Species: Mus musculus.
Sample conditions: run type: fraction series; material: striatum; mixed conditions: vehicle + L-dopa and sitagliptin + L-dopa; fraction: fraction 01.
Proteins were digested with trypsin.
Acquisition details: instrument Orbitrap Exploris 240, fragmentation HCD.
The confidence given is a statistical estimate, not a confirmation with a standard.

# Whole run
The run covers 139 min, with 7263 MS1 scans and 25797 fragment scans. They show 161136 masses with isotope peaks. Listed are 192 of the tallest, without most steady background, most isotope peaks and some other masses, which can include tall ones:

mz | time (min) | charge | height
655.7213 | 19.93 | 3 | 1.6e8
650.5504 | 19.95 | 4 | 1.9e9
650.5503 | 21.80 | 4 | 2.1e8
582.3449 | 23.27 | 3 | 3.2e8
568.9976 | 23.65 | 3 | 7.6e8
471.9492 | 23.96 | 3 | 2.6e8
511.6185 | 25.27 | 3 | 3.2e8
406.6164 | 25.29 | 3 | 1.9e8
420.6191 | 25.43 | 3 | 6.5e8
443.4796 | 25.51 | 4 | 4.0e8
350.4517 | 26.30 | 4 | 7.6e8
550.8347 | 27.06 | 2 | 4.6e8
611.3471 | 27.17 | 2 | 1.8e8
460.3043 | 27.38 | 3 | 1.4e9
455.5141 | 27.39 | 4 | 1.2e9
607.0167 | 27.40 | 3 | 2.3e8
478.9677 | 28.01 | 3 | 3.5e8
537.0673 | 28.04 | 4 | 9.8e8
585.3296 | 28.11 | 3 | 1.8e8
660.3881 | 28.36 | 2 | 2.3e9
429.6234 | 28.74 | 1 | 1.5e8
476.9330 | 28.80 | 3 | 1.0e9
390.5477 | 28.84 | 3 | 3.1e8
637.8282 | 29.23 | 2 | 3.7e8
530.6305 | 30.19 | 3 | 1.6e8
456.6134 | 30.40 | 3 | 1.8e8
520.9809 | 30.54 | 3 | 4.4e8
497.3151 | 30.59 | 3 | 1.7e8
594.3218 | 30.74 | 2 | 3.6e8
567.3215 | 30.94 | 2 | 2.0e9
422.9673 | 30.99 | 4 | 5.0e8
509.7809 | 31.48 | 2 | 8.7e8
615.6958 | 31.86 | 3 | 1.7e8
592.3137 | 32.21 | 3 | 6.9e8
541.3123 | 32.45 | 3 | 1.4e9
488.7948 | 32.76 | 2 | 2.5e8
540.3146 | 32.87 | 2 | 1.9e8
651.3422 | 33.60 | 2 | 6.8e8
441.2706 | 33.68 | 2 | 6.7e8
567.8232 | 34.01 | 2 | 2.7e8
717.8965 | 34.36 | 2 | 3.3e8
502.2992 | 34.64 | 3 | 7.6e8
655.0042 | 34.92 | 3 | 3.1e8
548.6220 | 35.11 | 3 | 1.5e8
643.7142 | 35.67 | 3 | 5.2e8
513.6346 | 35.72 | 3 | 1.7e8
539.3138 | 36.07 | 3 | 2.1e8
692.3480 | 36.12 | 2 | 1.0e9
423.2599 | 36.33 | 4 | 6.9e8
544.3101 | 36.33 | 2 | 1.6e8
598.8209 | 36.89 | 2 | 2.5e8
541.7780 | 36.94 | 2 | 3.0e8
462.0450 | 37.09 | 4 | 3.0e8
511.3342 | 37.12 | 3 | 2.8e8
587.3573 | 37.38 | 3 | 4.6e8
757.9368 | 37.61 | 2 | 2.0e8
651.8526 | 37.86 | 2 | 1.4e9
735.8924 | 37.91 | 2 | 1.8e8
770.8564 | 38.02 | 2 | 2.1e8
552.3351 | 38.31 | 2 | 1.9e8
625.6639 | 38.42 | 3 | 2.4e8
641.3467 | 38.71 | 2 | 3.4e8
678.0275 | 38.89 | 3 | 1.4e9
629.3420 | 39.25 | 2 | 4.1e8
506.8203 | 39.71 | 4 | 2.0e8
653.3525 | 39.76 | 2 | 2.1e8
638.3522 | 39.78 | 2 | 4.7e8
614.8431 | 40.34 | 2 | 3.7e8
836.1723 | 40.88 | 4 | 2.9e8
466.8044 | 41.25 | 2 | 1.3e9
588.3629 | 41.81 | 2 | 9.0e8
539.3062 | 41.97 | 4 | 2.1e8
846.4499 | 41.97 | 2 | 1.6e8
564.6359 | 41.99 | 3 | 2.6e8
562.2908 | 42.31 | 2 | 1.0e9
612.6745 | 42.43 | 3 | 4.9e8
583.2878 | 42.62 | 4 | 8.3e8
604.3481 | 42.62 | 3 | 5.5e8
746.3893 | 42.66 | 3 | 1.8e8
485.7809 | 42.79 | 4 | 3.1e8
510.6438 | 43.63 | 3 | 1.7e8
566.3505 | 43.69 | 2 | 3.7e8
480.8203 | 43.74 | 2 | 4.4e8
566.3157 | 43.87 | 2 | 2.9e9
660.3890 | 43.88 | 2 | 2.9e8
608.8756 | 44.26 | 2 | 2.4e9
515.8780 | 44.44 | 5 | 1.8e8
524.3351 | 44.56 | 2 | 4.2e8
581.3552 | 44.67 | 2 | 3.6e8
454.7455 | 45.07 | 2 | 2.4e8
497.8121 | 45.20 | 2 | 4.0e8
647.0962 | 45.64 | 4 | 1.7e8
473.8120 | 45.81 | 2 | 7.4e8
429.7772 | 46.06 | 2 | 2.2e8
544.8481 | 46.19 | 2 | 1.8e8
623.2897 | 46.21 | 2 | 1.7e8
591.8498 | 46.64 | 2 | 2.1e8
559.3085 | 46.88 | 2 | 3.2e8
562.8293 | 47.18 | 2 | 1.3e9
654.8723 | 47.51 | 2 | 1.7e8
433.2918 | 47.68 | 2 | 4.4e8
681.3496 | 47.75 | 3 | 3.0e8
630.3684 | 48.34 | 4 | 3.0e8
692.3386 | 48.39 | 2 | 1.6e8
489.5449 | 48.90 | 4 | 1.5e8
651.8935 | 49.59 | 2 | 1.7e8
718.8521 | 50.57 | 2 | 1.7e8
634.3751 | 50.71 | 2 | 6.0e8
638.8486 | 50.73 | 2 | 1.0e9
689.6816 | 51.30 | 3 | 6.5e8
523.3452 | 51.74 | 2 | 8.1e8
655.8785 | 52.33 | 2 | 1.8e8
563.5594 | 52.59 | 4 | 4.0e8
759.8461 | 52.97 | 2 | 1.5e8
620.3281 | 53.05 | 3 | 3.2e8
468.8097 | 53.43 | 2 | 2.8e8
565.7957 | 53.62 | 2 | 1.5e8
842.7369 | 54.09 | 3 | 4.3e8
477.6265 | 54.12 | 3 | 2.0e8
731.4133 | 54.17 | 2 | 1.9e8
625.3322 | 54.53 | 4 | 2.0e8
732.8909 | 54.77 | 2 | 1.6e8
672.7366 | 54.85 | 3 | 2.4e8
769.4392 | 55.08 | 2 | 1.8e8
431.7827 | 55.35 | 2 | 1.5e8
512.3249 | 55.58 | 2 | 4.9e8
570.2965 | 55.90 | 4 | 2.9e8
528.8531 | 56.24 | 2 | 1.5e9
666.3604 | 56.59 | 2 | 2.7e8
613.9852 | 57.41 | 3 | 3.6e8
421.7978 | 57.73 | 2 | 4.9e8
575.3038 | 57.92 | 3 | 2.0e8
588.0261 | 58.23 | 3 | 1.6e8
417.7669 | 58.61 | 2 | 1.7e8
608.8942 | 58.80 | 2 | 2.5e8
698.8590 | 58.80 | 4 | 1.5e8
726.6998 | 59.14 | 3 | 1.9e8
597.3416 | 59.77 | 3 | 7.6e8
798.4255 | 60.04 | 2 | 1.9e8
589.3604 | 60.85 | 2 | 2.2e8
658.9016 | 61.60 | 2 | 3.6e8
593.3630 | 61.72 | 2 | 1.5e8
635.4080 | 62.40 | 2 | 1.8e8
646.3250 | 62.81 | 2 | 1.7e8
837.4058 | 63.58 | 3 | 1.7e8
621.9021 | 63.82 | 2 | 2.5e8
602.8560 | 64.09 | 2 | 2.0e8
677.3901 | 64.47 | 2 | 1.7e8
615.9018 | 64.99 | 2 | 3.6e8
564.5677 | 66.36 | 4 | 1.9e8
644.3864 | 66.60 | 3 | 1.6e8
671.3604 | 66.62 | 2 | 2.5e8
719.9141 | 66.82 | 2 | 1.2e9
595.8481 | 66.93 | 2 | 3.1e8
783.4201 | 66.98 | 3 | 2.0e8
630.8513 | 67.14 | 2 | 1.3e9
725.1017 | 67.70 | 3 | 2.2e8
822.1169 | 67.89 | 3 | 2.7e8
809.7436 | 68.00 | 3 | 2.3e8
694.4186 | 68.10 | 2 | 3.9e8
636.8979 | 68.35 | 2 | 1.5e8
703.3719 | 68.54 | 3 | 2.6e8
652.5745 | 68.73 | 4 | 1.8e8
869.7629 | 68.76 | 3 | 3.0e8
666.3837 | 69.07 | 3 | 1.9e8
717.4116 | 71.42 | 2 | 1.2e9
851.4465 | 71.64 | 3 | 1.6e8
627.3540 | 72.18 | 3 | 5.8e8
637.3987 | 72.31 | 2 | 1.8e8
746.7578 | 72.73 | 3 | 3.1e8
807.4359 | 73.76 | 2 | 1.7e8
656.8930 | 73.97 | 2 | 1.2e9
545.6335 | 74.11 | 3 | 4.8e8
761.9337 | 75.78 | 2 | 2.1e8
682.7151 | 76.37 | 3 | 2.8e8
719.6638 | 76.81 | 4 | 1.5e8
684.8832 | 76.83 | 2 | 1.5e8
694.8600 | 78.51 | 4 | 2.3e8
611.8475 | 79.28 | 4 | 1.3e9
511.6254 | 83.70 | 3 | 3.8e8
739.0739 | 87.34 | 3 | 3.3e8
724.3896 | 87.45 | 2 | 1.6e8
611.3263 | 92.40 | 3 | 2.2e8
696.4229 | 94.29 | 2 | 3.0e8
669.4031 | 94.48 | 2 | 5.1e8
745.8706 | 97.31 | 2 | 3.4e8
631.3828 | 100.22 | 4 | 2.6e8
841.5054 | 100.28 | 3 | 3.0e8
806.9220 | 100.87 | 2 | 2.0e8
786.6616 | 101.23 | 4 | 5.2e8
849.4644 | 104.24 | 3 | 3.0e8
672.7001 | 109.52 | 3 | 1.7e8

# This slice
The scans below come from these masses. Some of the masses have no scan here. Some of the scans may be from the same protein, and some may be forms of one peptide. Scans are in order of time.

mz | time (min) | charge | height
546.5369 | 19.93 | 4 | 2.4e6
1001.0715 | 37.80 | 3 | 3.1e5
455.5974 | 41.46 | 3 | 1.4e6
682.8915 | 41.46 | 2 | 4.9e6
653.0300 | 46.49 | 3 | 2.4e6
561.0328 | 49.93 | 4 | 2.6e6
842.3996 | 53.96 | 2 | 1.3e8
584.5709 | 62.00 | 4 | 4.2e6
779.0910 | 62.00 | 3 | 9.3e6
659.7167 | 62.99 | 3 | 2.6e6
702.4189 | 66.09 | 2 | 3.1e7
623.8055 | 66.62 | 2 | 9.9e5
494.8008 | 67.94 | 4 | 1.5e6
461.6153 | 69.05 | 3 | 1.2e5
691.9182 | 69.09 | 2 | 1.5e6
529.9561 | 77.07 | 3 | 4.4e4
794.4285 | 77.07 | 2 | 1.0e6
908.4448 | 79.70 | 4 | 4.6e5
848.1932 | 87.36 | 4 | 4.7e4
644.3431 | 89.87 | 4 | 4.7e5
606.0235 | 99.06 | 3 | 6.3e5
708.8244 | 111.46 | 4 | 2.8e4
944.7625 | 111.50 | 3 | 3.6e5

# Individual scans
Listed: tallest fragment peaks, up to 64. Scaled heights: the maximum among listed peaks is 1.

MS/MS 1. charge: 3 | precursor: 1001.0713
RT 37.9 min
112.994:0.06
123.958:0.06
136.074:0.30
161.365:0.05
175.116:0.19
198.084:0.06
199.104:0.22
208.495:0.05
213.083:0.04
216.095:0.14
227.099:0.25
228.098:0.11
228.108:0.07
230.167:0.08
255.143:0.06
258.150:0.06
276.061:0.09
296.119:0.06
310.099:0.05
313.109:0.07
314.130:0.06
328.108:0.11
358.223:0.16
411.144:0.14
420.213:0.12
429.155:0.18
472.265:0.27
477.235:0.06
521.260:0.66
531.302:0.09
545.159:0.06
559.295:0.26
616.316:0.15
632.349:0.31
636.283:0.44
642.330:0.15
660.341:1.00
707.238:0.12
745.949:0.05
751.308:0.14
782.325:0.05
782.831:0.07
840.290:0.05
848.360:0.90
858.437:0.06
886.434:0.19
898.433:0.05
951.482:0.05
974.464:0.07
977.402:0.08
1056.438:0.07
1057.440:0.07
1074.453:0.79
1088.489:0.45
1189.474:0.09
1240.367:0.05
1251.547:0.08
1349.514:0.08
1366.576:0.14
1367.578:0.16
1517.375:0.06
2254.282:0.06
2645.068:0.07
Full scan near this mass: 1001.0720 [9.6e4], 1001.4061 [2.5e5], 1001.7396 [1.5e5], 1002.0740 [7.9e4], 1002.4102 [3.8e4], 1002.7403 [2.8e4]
Fragment ions: 175.116 is y1 +R, 420.213 is y4 +GST, 521.260 is y5 +T, 636.283 is y6 +D, 751.308 is y7 +D, 848.360 is y8 +P, 977.402 is y9 +E, 1074.453 is y10 +P, 1189.474 is y11 +D, 1349.514 is y12 +C(cam), 358.223 is b1 +(tmt)-Q, 472.265 is b2 +N, 559.295 is b3 +S, 660.341 is b4 +T, 886.434 is b6 +PE, 1088.489 is b8 +SD, 1251.547 is b9 +Y, 1366.576 is b10 +D, 258.150 is y2-H2O, 1056.438 is y10-H2O, 642.330 is b4-H2O, 531.302 is a3, 632.349 is a4, 858.437 is a6, 198.084 is internal NT-H2O, 199.104 is internal TP, 213.083 is internal DP, 216.095 is internal NT, 227.099 is internal PE, 276.061 is internal C(cam)D, 296.119 is internal PES-H2O, 314.130 is internal PES, 328.108 is internal PDD, 429.155 is internal PESD, 707.238 is internal PESDYD, 136.074 is imm Y, 230.167 is whole tag, 1057.440 is y10-H2O 13C, 1367.578 is b10 13C
First choice: (tmt)-QNSTPESDYDNTAC(cam)DPEPDDTGSTR - confident
Source protein: ARF GTPase-activating protein GIT2 (Git2, Q9JLQ2)

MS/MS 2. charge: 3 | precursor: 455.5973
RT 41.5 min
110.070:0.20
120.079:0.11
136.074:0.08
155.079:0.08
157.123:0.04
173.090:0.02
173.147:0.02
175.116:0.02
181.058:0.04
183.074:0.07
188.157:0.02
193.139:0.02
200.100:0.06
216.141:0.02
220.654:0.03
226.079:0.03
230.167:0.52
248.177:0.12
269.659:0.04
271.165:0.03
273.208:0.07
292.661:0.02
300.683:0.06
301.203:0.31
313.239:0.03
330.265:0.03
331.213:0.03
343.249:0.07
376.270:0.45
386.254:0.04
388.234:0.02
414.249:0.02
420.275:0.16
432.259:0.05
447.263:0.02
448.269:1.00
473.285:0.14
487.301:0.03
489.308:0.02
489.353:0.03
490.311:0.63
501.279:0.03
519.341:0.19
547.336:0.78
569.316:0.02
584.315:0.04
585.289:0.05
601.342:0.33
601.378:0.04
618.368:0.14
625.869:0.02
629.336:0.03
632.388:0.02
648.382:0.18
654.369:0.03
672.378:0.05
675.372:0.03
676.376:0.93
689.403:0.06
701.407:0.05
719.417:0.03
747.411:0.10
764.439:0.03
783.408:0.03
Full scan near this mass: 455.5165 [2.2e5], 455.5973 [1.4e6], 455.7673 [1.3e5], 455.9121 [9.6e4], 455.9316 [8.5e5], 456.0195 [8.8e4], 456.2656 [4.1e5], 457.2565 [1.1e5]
Fragment ions: 376.270 is y1 +K(tmt), 490.311 is y2 +N, 618.368 is y3 +Q, 689.403 is y4 +A, 301.203 is b1 +(tmt)-A, 448.269 is b2 +F, 547.336 is b3 +V, 676.376 is b4 +E, 747.411 is b5 +A, 473.285 is y2-NH3, 601.342 is y3-NH3, 672.378 is y4-NH3, 273.208 is a1, 420.275 is a2, 519.341 is a3, 648.382 is a4, 719.417 is a5, 200.100 is internal AQ, 120.079 is imm F, 230.167 is whole tag
First choice: (tmt)-AFVEAQNK(tmt) - confident
Source protein: Prolyl endopeptidase (Prep, Q9QUR6)

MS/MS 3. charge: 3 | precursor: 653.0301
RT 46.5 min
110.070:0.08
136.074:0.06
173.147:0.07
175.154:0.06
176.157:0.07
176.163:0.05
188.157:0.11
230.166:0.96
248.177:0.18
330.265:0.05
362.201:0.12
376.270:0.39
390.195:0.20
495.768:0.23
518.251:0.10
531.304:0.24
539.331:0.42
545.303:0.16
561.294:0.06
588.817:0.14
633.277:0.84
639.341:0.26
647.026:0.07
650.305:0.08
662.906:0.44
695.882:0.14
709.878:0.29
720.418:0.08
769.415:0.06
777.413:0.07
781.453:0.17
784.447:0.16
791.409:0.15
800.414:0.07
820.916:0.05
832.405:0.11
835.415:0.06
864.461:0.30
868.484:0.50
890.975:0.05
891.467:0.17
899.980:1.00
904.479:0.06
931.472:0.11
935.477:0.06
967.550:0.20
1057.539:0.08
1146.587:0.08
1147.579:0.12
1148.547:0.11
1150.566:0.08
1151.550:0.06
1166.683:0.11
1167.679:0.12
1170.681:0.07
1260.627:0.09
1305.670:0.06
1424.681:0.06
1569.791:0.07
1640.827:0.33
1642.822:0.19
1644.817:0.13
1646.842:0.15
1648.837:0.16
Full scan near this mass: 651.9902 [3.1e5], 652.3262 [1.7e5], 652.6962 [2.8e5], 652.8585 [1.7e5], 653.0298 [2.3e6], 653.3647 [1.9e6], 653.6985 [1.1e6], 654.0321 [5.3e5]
Fragment ions: 376.270 is y1 +K(tmt), 539.331 is y2 +Y, 781.453 is y4 +EL, 868.484 is y5 +S, 967.550 is y6 +V, 662.906 is y7^2+ +K(tmt), 720.418 is y8^2+ +D, 784.447 is y9^2+ +Q, 390.195 is b1 +(tmt)-C(cam), 518.251 is b2 +Q, 633.277 is b3 +D, 495.768 is b4^2+ +K(tmt), 545.303 is b5^2+ +V, 588.817 is b6^2+ +S, 1305.670 is b7 +E, 709.878 is b8^2+ +L, 791.409 is b9^2+ +Y, 362.201 is a1, 647.026 is prec-H2O^3+, 136.074 is imm Y, 230.166 is whole tag
First choice: (tmt)-C(cam)QDK(tmt)VSELYK(tmt) - confident
Source protein: Glycogen phosphorylase, muscle form (Pygm, Q9WUB3)

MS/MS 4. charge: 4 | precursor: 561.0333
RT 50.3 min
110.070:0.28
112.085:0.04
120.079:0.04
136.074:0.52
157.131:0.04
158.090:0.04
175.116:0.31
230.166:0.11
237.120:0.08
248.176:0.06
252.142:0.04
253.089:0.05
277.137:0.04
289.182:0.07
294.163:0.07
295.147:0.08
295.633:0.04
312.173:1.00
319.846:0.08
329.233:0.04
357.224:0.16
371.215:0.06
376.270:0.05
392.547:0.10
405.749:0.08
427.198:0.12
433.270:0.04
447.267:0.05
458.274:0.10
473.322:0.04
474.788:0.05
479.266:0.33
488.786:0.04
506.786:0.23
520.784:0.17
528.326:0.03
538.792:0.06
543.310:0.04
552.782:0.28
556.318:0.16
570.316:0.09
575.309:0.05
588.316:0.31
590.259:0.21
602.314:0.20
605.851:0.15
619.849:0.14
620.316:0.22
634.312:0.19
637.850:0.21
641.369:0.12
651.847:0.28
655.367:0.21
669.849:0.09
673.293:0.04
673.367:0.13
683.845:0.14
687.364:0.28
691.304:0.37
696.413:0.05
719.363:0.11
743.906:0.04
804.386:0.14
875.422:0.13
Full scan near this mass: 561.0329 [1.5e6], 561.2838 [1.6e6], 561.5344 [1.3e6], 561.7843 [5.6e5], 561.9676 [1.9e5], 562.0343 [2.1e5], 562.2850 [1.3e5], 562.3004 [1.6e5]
Fragment ions: 175.116 is y1 +R, 312.173 is y2 +H, 427.198 is y3 +D, 590.259 is y4 +Y, 295.633 is y4^2+, 691.304 is y5 +T, 804.386 is y6 +L, 875.422 is y7 +A, 329.233 is b1 +(tmt)-V, 458.274 is b2 +E, 357.224 is b4^2+ +VR, 405.749 is b5^2+ +P, 479.266 is b6^2+ +M(ox), 552.782 is b7^2+ +M(ox), 634.312 is b8^2+ +Y, 683.845 is b9^2+ +V, 719.363 is b10^2+ +A, 158.090 is y1-NH3, 294.163 is y2-H2O, 295.147 is y2-NH3, 673.293 is y5-H2O, 696.413 is b4-NH3, 253.089 is internal DH, 110.070 is imm H, 112.085 is imm R-NH3, 136.074 is imm Y, 230.166 is whole tag
First choice: (tmt)-VEVRPM(ox)M(ox)YVALTYDHR - confident
Source protein: Dihydrolipoyllysine-residue succinyltransferase component of 2-oxoglutarate dehydrogenase complex, mitochondrial (Dlst, Q9D2G2)

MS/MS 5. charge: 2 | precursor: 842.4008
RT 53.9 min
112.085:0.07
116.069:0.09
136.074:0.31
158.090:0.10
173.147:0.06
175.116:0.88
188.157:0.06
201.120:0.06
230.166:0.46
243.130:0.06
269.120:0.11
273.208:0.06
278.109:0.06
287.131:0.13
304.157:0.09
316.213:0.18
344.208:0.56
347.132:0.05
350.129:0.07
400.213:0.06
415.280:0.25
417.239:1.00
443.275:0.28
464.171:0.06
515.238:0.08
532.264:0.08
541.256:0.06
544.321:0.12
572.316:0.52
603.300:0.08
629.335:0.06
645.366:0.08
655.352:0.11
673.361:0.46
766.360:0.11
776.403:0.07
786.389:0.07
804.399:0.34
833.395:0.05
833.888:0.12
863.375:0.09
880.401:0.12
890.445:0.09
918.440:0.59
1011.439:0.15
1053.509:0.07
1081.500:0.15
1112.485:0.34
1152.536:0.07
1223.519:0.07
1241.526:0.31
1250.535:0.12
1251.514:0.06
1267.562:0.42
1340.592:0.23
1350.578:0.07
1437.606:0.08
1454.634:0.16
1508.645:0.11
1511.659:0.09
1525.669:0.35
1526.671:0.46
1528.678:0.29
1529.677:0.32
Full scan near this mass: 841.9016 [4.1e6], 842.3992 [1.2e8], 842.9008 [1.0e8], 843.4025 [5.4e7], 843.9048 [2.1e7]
Fragment ions: 175.116 is y1 +R, 304.157 is y2 +E, 417.239 is y3 +I, 532.264 is y4 +D, 603.300 is y5 +A, 766.360 is y6 +Y, 880.401 is y7 +N, 1011.439 is y8 +M, 1112.485 is y9 +T, 1241.526 is y10 +E, 1340.592 is y11 +V, 344.208 is b1 +(tmt)-N, 443.275 is b2 +V, 572.316 is b3 +E, 673.361 is b4 +T, 804.399 is b5 +M, 918.440 is b6 +N, 1081.500 is b7 +Y, 1152.536 is b8 +A, 1267.562 is b9 +D, 158.090 is y1-NH3, 287.131 is y2-NH3, 400.213 is y3-NH3, 515.238 is y4-NH3, 863.375 is y7-NH3, 1223.519 is y10-H2O, 655.352 is b4-H2O, 786.389 is b5-H2O, 1250.535 is b9-NH3, 316.213 is a1, 415.280 is a2, 544.321 is a3, 645.366 is a4, 776.403 is a5, 890.445 is a6, 1053.509 is a7, 833.395 is prec-H2O^2+, 833.888 is prec-NH3^2+, 243.130 is internal IE, 278.109 is internal NY, 347.132 is internal TMN, 350.129 is internal YAD, 464.171 is internal NYAD, 112.085 is imm R-NH3, 136.074 is imm Y, 230.166 is whole tag
First choice: (tmt)-NVETMNYADIER - confident
Source protein: Dihydrolipoyllysine-residue succinyltransferase component of 2-oxoglutarate dehydrogenase complex, mitochondrial (Dlst, Q9D2G2)

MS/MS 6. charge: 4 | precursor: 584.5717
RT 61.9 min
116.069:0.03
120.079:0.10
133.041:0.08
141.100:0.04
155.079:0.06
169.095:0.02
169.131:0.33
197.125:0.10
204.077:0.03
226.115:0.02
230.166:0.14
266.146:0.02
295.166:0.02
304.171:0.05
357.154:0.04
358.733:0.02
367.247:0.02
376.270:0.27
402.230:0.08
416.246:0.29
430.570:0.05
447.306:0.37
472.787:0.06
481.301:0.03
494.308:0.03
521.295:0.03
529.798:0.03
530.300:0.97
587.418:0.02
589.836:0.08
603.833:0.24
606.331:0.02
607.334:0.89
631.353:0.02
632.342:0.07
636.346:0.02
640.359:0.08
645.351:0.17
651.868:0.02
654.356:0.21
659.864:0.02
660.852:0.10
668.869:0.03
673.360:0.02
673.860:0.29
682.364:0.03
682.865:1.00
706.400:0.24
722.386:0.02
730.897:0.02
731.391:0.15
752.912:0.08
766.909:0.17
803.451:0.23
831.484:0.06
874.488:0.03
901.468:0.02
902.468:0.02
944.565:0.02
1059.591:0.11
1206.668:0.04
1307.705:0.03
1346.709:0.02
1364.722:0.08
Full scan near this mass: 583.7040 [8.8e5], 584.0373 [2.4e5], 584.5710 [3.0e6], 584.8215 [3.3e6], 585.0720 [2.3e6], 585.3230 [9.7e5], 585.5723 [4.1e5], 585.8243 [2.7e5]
Fragment ions: 376.270 is y1 +K(tmt), 447.306 is y2 +A, 607.334 is y3 +C(cam), 304.171 is y3^2+, 706.400 is y4 +V, 803.451 is y5 +P, 402.230 is y5^2+, 874.488 is y6 +A, 587.418 is b1 +(tmt)-K(tmt), 358.733 is b2^2+ +E, 831.484 is b3 +D, 416.246 is b3^2+, 944.565 is b4 +I, 472.787 is b4^2+, 1059.591 is b5 +D, 530.300 is b5^2+, 1206.668 is b6 +F, 603.833 is b6^2+, 1307.705 is b7 +T, 654.356 is b7^2+, 1364.722 is b8 +G, 682.865 is b8^2+, 731.391 is b9^2+ +P, 766.909 is b10^2+ +A, 521.295 is b5-H2O^2+, 645.351 is b7-H2O^2+, 1346.709 is b8-H2O, 673.860 is b8-H2O^2+, 722.386 is b9-H2O^2+, 141.100 is internal PA-CO, 155.079 is internal GP, 169.095 is internal PA, 169.131 is internal PV-CO, 197.125 is internal PV, 226.115 is internal GPA, 266.146 is internal PAP, 357.154 is internal PVC(cam), 120.079 is imm F, 133.041 is imm C(cam), 230.166 is whole tag
First choice: (tmt)-K(tmt)EDIDFTGPAPVC(cam)AK(tmt) - confident
Source protein: Probable leucine--tRNA ligase, mitochondrial (Lars2, Q8VDC0)

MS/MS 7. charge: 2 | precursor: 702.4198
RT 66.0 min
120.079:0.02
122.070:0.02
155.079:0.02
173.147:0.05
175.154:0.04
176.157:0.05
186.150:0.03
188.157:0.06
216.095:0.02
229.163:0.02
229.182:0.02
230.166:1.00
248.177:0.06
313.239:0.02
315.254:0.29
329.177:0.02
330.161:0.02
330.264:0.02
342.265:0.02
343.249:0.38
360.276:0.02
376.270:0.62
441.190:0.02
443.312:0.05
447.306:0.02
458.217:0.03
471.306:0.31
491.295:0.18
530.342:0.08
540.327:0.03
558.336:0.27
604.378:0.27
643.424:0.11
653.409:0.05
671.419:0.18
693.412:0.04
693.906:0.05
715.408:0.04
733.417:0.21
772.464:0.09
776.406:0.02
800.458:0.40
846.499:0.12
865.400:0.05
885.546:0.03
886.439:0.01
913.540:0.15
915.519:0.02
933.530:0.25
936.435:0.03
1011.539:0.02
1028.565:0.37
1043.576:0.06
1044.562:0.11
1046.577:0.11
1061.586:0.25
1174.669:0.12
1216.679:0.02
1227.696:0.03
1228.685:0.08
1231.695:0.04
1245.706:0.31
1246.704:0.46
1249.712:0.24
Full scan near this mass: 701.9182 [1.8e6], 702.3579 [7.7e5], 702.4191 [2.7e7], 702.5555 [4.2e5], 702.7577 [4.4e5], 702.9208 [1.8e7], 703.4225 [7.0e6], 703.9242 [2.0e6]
Fragment ions: 376.270 is y1 +K(tmt), 491.295 is y2 +D, 604.378 is y3 +L, 733.417 is y4 +E, 846.499 is y5 +L, 933.530 is y6 +S, 1061.586 is y7 +Q, 343.249 is b1 +(tmt)-I, 471.306 is b2 +Q, 558.336 is b3 +S, 671.419 is b4 +L, 800.458 is b5 +E, 913.540 is b6 +L, 1028.565 is b7 +D, 715.408 is y4-H2O, 915.519 is y6-H2O, 1043.576 is y7-H2O, 1044.562 is y7-NH3, 540.327 is b3-H2O, 653.409 is b4-H2O, 1011.539 is b7-NH3, 315.254 is a1, 443.312 is a2, 530.342 is a3, 643.424 is a4, 772.464 is a5, 885.546 is a6, 693.412 is prec-H2O^2+, 693.906 is prec-NH3^2+, 216.095 is internal QS, 329.177 is internal QSL, 330.161 is internal SLE, 458.217 is internal QSLE, 230.166 is whole tag
First choice: (tmt)-IQSLELDK(tmt) - confident
Source protein: Arf-GAP with SH3 domain, ANK repeat and PH domain-containing protein 1 (Asap1, Q9QWY8)

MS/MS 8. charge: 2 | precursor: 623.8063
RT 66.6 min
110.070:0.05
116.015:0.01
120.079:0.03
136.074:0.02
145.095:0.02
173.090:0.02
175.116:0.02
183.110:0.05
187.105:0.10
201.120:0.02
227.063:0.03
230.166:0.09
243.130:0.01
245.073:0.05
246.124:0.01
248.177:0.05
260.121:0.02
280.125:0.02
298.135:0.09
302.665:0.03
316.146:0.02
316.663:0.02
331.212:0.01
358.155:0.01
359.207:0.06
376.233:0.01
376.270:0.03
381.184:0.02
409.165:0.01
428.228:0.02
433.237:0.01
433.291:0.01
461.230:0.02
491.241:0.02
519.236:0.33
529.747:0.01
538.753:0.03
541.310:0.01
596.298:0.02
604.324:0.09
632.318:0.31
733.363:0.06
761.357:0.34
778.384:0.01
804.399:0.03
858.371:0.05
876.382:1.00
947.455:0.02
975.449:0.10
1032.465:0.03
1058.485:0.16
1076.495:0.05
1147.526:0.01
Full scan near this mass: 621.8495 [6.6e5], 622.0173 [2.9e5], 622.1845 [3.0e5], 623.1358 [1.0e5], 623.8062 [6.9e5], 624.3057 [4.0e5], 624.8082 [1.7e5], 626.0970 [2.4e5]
Fragment ions: -
First choice: no peptide assigned

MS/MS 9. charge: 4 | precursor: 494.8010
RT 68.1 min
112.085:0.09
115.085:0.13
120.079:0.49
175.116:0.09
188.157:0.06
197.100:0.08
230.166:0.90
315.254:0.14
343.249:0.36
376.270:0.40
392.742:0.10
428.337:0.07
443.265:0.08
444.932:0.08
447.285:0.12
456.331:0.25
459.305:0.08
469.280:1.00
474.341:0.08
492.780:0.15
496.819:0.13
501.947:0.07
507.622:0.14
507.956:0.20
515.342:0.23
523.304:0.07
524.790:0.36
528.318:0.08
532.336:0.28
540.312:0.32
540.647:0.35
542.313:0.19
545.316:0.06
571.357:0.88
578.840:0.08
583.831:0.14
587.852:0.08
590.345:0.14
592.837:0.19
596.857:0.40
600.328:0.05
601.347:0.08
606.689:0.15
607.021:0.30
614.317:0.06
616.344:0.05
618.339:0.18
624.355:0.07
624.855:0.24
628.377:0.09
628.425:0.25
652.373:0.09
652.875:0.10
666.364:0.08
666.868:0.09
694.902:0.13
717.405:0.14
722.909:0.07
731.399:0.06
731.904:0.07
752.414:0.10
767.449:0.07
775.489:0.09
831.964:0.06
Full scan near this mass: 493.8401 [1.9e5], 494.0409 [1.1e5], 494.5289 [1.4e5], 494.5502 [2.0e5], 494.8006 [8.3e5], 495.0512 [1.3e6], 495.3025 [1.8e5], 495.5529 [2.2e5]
Fragment ions: 376.270 is y1 +K(tmt), 447.285 is y5^2+, 496.819 is y6^2+ +V, 532.336 is y7^2+ +A, 596.857 is y8^2+ +E, 469.280 is y10^3+ +GR, 507.622 is y11^3+ +D, 545.316 is y12^3+ +I, 343.249 is b1 +(tmt)-L, 456.331 is b2 +I, 571.357 is b3 +D, 628.377 is b4 +G, 392.742 is b5^2+ +R, 492.780 is b7^2+ +EA, 542.313 is b8^2+ +V, 592.837 is b9^2+ +T, 666.364 is b10^2+ +F, 722.909 is b11^2+ +L, 515.342 is y2-NH3, 628.425 is y3-NH3, 775.489 is y4-NH3, 587.852 is y8-H2O^2+, 694.902 is y10-NH3^2+, 752.414 is y11-NH3^2+, 767.449 is b5-NH3, 583.831 is b9-H2O^2+, 315.254 is a1, 428.337 is a2, 112.085 is imm R-NH3, 120.079 is imm F, 230.166 is whole tag, 507.956 is y11^3+ 13C, 666.868 is b10^2+ 13C
First choice: (tmt)-LIDGREAVTFLRK(tmt) - confident
Source protein: Dihydrolipoyllysine-residue succinyltransferase component of 2-oxoglutarate dehydrogenase complex, mitochondrial (Dlst, Q9D2G2)

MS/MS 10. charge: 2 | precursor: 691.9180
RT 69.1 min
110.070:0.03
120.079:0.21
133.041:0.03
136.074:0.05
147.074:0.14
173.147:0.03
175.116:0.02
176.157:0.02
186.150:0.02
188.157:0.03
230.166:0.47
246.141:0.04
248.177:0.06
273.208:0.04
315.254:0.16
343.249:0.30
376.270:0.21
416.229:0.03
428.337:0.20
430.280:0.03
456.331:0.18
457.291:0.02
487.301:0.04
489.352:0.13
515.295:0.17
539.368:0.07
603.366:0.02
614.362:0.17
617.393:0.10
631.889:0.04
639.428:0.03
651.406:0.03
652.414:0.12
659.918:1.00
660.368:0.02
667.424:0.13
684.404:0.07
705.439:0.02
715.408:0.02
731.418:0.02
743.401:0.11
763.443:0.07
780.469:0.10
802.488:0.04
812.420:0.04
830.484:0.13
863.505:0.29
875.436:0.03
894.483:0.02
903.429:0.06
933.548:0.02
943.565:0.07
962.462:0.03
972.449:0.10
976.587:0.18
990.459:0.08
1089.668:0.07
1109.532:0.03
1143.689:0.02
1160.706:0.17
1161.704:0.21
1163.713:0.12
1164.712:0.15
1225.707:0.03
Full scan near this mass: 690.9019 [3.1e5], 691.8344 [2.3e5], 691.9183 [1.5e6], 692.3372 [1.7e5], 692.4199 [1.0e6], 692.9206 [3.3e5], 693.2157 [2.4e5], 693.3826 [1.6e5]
Fragment ions: 376.270 is y1 +K(tmt), 489.352 is y2 +L, 652.414 is y3 +Y, 780.469 is y4 +Q, 343.249 is b1 +(tmt)-L, 456.331 is b2 +I, 603.366 is b3 +M(ox), 731.418 is b4 +Q, 894.483 is b5 +Y, 763.443 is y4-NH3, 863.505 is y5-CH4SO, 976.587 is y6-CH4SO, 539.368 is b3-CH4SO, 667.424 is b4-CH4SO, 830.484 is b5-CH4SO, 943.565 is b6-CH4SO, 315.254 is a1, 428.337 is a2, 659.918 is prec-CH4SO^2+, 136.074 is imm Y, 230.166 is whole tag
First choice: (tmt)-LIM(ox)QYLK(tmt) - confident
Source protein: WD40 repeat-containing protein SMU1 (Smu1, Q3UKJ7)

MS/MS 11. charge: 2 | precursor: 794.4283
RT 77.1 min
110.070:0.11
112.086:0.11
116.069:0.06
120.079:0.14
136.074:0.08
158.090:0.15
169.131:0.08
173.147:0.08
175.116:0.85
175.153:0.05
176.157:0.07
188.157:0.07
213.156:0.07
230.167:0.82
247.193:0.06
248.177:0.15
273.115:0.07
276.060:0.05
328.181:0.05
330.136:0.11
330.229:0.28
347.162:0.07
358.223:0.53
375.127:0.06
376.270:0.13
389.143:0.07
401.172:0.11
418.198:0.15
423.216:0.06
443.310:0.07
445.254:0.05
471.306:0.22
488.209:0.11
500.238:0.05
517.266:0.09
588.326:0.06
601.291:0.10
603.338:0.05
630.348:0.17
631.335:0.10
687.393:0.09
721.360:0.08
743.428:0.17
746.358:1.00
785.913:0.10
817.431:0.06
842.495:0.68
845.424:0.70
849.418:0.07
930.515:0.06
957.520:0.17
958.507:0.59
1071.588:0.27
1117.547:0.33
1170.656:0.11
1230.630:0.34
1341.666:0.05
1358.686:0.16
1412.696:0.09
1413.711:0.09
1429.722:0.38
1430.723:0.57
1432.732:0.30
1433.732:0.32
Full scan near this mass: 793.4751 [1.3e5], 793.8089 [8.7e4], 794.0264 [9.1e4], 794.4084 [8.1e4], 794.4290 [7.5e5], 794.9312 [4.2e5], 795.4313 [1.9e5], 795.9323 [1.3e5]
Fragment ions: 175.116 is y1 +R, 347.162 is y3 +GD, 418.198 is y4 +A, 517.266 is y5 +V, 630.348 is y6 +L, 743.428 is y7 +I, 842.495 is y8 +V, 957.520 is y9 +D, 1117.547 is y10 +C(cam), 1230.630 is y11 +L, 358.223 is b1 +(tmt)-Q, 471.306 is b2 +L, 631.335 is b3 +C(cam), 746.358 is b4 +D, 845.424 is b5 +V, 958.507 is b6 +I, 1071.588 is b7 +L, 1170.656 is b8 +V, 158.090 is y1-NH3, 273.115 is y2-NH3, 330.136 is y3-NH3, 401.172 is y4-NH3, 500.238 is y5-NH3, 330.229 is a1, 443.310 is a2, 603.338 is a3, 817.431 is a5, 930.515 is a6, 785.913 is prec-NH3^2+, 213.156 is internal VI, 276.060 is internal C(cam)D, 328.181 is internal DVI, 375.127 is internal C(cam)DV, 389.143 is internal LC(cam)D, 488.209 is internal LC(cam)DV, 112.086 is imm R-NH3, 230.167 is whole tag
First choice: (tmt)-QLC(cam)DVILVAGDR - confident
Source protein: Kelch-like 5 (Klhl5, Q6PFE1)

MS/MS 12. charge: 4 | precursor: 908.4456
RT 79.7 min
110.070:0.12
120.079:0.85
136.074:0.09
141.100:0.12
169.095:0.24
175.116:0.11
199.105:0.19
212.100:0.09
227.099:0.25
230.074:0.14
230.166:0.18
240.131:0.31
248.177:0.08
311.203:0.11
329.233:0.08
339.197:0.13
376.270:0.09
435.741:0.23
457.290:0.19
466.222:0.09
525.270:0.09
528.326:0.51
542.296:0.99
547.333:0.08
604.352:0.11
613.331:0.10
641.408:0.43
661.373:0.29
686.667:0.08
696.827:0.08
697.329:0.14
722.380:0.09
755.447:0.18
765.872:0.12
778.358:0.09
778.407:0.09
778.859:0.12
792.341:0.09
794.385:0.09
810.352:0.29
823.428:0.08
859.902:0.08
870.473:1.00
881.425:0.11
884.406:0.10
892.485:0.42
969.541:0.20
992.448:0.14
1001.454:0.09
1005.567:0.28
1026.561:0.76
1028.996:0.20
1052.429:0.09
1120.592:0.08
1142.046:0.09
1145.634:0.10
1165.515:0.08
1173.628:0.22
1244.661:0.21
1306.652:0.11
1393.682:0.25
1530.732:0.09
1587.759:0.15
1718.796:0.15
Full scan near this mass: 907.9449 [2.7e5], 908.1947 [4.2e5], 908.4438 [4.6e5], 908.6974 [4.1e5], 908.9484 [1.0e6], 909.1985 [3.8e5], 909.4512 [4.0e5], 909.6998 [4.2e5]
Fragment ions: 376.270 is y1 +K(tmt), 547.333 is y4 +GGG, 604.352 is y5 +G, 661.373 is y6 +G, 696.827 is b10^2+, 778.358 is b11^2+ +Y, 884.406 is b13^2+ +PN(deam), 1001.454 is b15^2+ +FS, 1142.046 is b18^2+ +IPA, 992.448 is b15-H2O^2+, 120.079 is imm F, 136.074 is imm Y, 230.166 is whole tag, 697.329 is b10^2+ 13C, 778.859 is b11^2+ 13C
First choice: (tmt)-QNREQESGFSYPN(deam)FSIPAANGLSSGVGGGGGK(tmt) as its M+2 isotope - likely; or (tmt)-QNREQESGFSYPNFSIPAAN(deam)GLSSGVGGGGGK(tmt) as its M+2 isotope - unlikely; or (tmt)-QN(deam)REQESGFSYPNFSIPAANGLSSGVGGGGGK(tmt) as its M+2 isotope - unlikely
Source protein: Nuclear pore complex protein Nup153 (Nup153, E9Q3G8)

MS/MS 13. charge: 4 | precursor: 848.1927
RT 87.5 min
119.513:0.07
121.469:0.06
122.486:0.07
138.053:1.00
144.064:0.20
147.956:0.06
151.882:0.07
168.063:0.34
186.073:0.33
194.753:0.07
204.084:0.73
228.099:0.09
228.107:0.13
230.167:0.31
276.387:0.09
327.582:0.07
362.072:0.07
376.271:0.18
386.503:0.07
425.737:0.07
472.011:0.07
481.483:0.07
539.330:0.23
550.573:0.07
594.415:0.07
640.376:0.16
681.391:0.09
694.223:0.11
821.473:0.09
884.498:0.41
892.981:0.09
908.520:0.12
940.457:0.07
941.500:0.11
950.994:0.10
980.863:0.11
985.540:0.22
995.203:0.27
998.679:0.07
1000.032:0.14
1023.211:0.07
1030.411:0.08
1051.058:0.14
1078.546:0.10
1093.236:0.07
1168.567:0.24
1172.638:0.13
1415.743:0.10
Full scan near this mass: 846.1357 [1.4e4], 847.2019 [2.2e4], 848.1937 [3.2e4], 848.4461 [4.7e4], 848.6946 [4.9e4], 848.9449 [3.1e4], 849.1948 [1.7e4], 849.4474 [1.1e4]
Fragment ions: -
First choice: no reliable match

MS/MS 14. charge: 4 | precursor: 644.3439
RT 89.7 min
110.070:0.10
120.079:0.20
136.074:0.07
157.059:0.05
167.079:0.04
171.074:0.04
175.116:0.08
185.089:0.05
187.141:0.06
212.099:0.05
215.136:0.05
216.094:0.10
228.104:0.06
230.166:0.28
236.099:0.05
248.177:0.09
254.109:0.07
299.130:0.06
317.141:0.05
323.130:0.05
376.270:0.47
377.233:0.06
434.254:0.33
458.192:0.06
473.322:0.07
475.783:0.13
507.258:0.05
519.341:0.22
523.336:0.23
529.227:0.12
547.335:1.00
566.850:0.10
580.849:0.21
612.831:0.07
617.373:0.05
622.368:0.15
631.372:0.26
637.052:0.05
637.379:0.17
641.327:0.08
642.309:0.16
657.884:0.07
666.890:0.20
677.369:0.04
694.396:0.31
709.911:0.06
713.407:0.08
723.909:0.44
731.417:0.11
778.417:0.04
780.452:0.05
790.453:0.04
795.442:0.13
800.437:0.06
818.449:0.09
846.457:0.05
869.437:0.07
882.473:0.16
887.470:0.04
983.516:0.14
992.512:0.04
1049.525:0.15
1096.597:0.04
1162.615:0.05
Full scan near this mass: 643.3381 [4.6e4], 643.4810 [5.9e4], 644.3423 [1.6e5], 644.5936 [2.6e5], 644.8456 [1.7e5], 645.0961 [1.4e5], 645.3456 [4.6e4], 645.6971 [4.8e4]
Fragment ions: 376.270 is y1 +K(tmt), 523.336 is y2 +F, 637.379 is y3 +N, 694.396 is y4 +G, 795.442 is y5 +T, 882.473 is y6 +S, 983.516 is y7 +T, 1096.597 is y8 +L, 377.233 is b1 +(tmt)-F, 434.254 is b2 +G, 547.335 is b3 +I, 731.417 is b5 +PS, 818.449 is b6 +S, 992.512 is b8 +SS, 1049.525 is b9 +G, 1162.615 is b10 +L, 677.369 is y4-NH3, 778.417 is y5-NH3, 713.407 is b5-H2O, 800.437 is b6-H2O, 887.470 is b7-H2O, 519.341 is a3, 790.453 is a6, 167.079 is internal PS-H2O, 185.089 is internal PS, 187.141 is internal TL-CO, 215.136 is internal TL, 216.094 is internal SQ, 299.130 is internal SQT-H2O, 317.141 is internal SQT, 120.079 is imm F, 230.166 is whole tag
First choice: (tmt)-FGIPSSSSGLSQTLTSTGNFK(tmt) - confident
Source protein: Nuclear pore complex protein Nup153 (Nup153, E9Q3G8)

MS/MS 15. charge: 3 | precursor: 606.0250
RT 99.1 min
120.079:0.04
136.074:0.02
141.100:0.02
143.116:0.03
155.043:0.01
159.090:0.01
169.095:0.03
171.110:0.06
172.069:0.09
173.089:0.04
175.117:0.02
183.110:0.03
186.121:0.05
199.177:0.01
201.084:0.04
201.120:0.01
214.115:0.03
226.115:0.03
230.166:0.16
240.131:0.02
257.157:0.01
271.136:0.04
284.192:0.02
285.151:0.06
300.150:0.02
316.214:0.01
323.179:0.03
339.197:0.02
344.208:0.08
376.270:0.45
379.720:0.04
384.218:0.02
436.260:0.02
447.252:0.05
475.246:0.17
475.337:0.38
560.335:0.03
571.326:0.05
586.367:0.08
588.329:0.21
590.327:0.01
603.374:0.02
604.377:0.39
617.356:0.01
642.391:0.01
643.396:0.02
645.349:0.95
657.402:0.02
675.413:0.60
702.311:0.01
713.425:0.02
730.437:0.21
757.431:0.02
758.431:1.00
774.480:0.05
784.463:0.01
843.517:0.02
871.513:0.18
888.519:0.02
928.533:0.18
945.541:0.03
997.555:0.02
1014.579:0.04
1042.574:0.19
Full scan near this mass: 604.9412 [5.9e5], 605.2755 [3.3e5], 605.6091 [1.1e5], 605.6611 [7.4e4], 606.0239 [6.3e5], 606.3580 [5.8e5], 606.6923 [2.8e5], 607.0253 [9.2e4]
Fragment ions: 376.270 is y1 +K(tmt), 475.337 is y2 +V, 604.377 is y3 +E, 675.413 is y4 +A, 774.480 is y5 +V, 888.519 is y6 +N, 945.541 is y7 +G, 344.208 is b1 +(tmt)-N, 475.246 is b2 +M, 588.329 is b3 +L, 645.349 is b4 +G, 758.431 is b5 +L, 871.513 is b6 +L, 928.533 is b7 +G, 1042.574 is b8 +N, 586.367 is y3-H2O, 657.402 is y4-H2O, 316.214 is a1, 447.252 is a2, 560.335 is a3, 617.356 is a4, 730.437 is a5, 843.517 is a6, 1014.579 is a8, 143.116 is internal LG-CO, 171.110 is internal LG, 172.069 is internal GN, 173.089 is internal AE-CO, 186.121 is internal NV-CO, 201.084 is internal AE, 214.115 is internal NV, 271.136 is internal GNV, 284.192 is internal LGL, 285.151 is internal LGN, 300.150 is internal VAE, 384.218 is internal LGNV, 230.166 is whole tag
First choice: (tmt)-NMLGLLGNVAEVK(tmt) - confident
Source protein: Protein zer-1 homolog (Zer1, Q80ZJ6)

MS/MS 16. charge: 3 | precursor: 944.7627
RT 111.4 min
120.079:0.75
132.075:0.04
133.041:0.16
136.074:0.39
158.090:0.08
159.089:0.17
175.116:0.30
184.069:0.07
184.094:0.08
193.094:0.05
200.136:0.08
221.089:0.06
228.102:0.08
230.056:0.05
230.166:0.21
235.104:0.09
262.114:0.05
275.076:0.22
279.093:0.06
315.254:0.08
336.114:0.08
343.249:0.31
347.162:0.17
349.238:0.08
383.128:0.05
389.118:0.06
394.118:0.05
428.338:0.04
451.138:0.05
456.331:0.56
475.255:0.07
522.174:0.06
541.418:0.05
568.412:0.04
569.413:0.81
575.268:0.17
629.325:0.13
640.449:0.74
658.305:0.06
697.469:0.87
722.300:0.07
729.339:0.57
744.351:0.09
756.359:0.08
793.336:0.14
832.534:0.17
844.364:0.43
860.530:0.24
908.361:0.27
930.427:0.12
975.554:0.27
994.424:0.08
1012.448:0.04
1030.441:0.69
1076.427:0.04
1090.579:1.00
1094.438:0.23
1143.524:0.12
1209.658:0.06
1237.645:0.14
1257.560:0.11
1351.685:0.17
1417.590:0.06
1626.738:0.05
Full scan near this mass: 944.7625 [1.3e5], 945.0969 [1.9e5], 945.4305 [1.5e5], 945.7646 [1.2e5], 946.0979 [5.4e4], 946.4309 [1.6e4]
Fragment ions: 175.116 is y1 +R, 347.162 is y3 +GD, 575.268 is y4 +K(succ), 722.300 is y5 +M(ox), 793.336 is y6 +A, 908.361 is y7 +D, 1094.438 is y8 +W, 343.249 is b1 +(tmt)-L, 456.331 is b2 +L, 569.413 is b3 +L, 640.449 is b4 +A, 697.469 is b5 +G, 860.530 is b6 +Y, 975.554 is b7 +D, 1090.579 is b8 +D, 1237.645 is b9 +F, 1351.685 is b10 +N, 158.090 is y1-NH3, 658.305 is y5-CH4SO, 729.339 is y6-CH4SO, 844.364 is y7-CH4SO, 1030.441 is y8-CH4SO, 1076.427 is y8-H2O, 1143.524 is y9-CH4SO, 1257.560 is y10-CH4SO, 1417.590 is y11-CH4SO, 315.254 is a1, 428.338 is a2, 541.418 is a3, 832.534 is a6, 1209.658 is a9, 193.094 is internal GY-CO, 221.089 is internal GY, 262.114 is internal FN, 275.076 is internal NC(cam), 279.093 is internal YD, 336.114 is internal GYD, 389.118 is internal NC(cam)N, 394.118 is internal YDD, 451.138 is internal GYDD, 120.079 is imm F, 133.041 is imm C(cam), 136.074 is imm Y, 159.089 is imm W, 230.166 is whole tag
First choice: (tmt)-LLLAGYDDFNC(cam)NIWDAM(ox)K(succ)GDR - probable
Source protein: Guanine nucleotide-binding protein G(I)/G(S)/G(T) subunit beta-2 (Gnb2, P62880)

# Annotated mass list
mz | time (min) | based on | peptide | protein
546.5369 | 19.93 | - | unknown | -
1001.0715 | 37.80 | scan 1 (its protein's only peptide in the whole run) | (tmt)-QNSTPESDYDNTAC(cam)DPEPDDTGSTR | Git2 (rests on one peptide)
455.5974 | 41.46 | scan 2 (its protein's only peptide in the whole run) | (tmt)-AFVEAQNK(tmt) | Prep (rests on one peptide)
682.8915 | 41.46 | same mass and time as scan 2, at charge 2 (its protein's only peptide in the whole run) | (tmt)-AFVEAQNK(tmt) | Prep (rests on one peptide)
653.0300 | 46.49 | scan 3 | (tmt)-C(cam)QDK(tmt)VSELYK(tmt) | Pygm
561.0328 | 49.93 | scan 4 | (tmt)-VEVRPM(ox)M(ox)YVALTYDHR | Dlst
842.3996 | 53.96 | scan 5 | (tmt)-NVETMNYADIER | Dlst
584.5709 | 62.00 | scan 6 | (tmt)-K(tmt)EDIDFTGPAPVC(cam)AK(tmt) | Lars2
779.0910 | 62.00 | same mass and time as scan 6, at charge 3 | (tmt)-K(tmt)EDIDFTGPAPVC(cam)AK(tmt) | Lars2
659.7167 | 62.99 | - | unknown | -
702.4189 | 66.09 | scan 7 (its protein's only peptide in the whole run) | (tmt)-IQSLELDK(tmt) | Asap1 (rests on one peptide)
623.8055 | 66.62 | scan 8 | unknown | -
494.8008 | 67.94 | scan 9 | (tmt)-LIDGREAVTFLRK(tmt) | Dlst
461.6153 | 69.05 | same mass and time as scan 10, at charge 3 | (tmt)-LIM(ox)QYLK(tmt) | Smu1
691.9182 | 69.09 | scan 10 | (tmt)-LIM(ox)QYLK(tmt) | Smu1
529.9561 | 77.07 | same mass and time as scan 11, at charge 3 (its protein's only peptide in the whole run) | (tmt)-QLC(cam)DVILVAGDR | Klhl5 (rests on one peptide)
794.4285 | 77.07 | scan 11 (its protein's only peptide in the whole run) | (tmt)-QLC(cam)DVILVAGDR | Klhl5 (rests on one peptide)
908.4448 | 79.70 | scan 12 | (tmt)-QNREQESGFSYPN(deam)FSIPAANGLSSGVGGGGGK(tmt) as its M+2 isotope (uncertain) | Nup153
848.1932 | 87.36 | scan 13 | unknown | -
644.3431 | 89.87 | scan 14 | (tmt)-FGIPSSSSGLSQTLTSTGNFK(tmt) | Nup153
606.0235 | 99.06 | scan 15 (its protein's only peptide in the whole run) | (tmt)-NMLGLLGNVAEVK(tmt) | Zer1 (rests on one peptide)
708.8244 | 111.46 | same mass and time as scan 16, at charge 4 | (tmt)-LLLAGYDDFNC(cam)NIWDAM(ox)K(succ)GDR | Gnb2
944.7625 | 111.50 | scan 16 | (tmt)-LLLAGYDDFNC(cam)NIWDAM(ox)K(succ)GDR | Gnb2

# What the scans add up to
- Scans 4, 5 and 9: 3 peptides of Dihydrolipoyllysine-residue succinyltransferase component of 2-oxoglutarate dehydrogenase complex, mitochondrial (Dlst, Q9D2G2). These scans cover residues 335-346 and 411-439 of its 454 residues.
- Scans 12 and 14: 2 peptides of Nuclear pore complex protein Nup153 (Nup153, E9Q3G8). These scans cover residues 416-447 and 894-914 of its 1462 residues.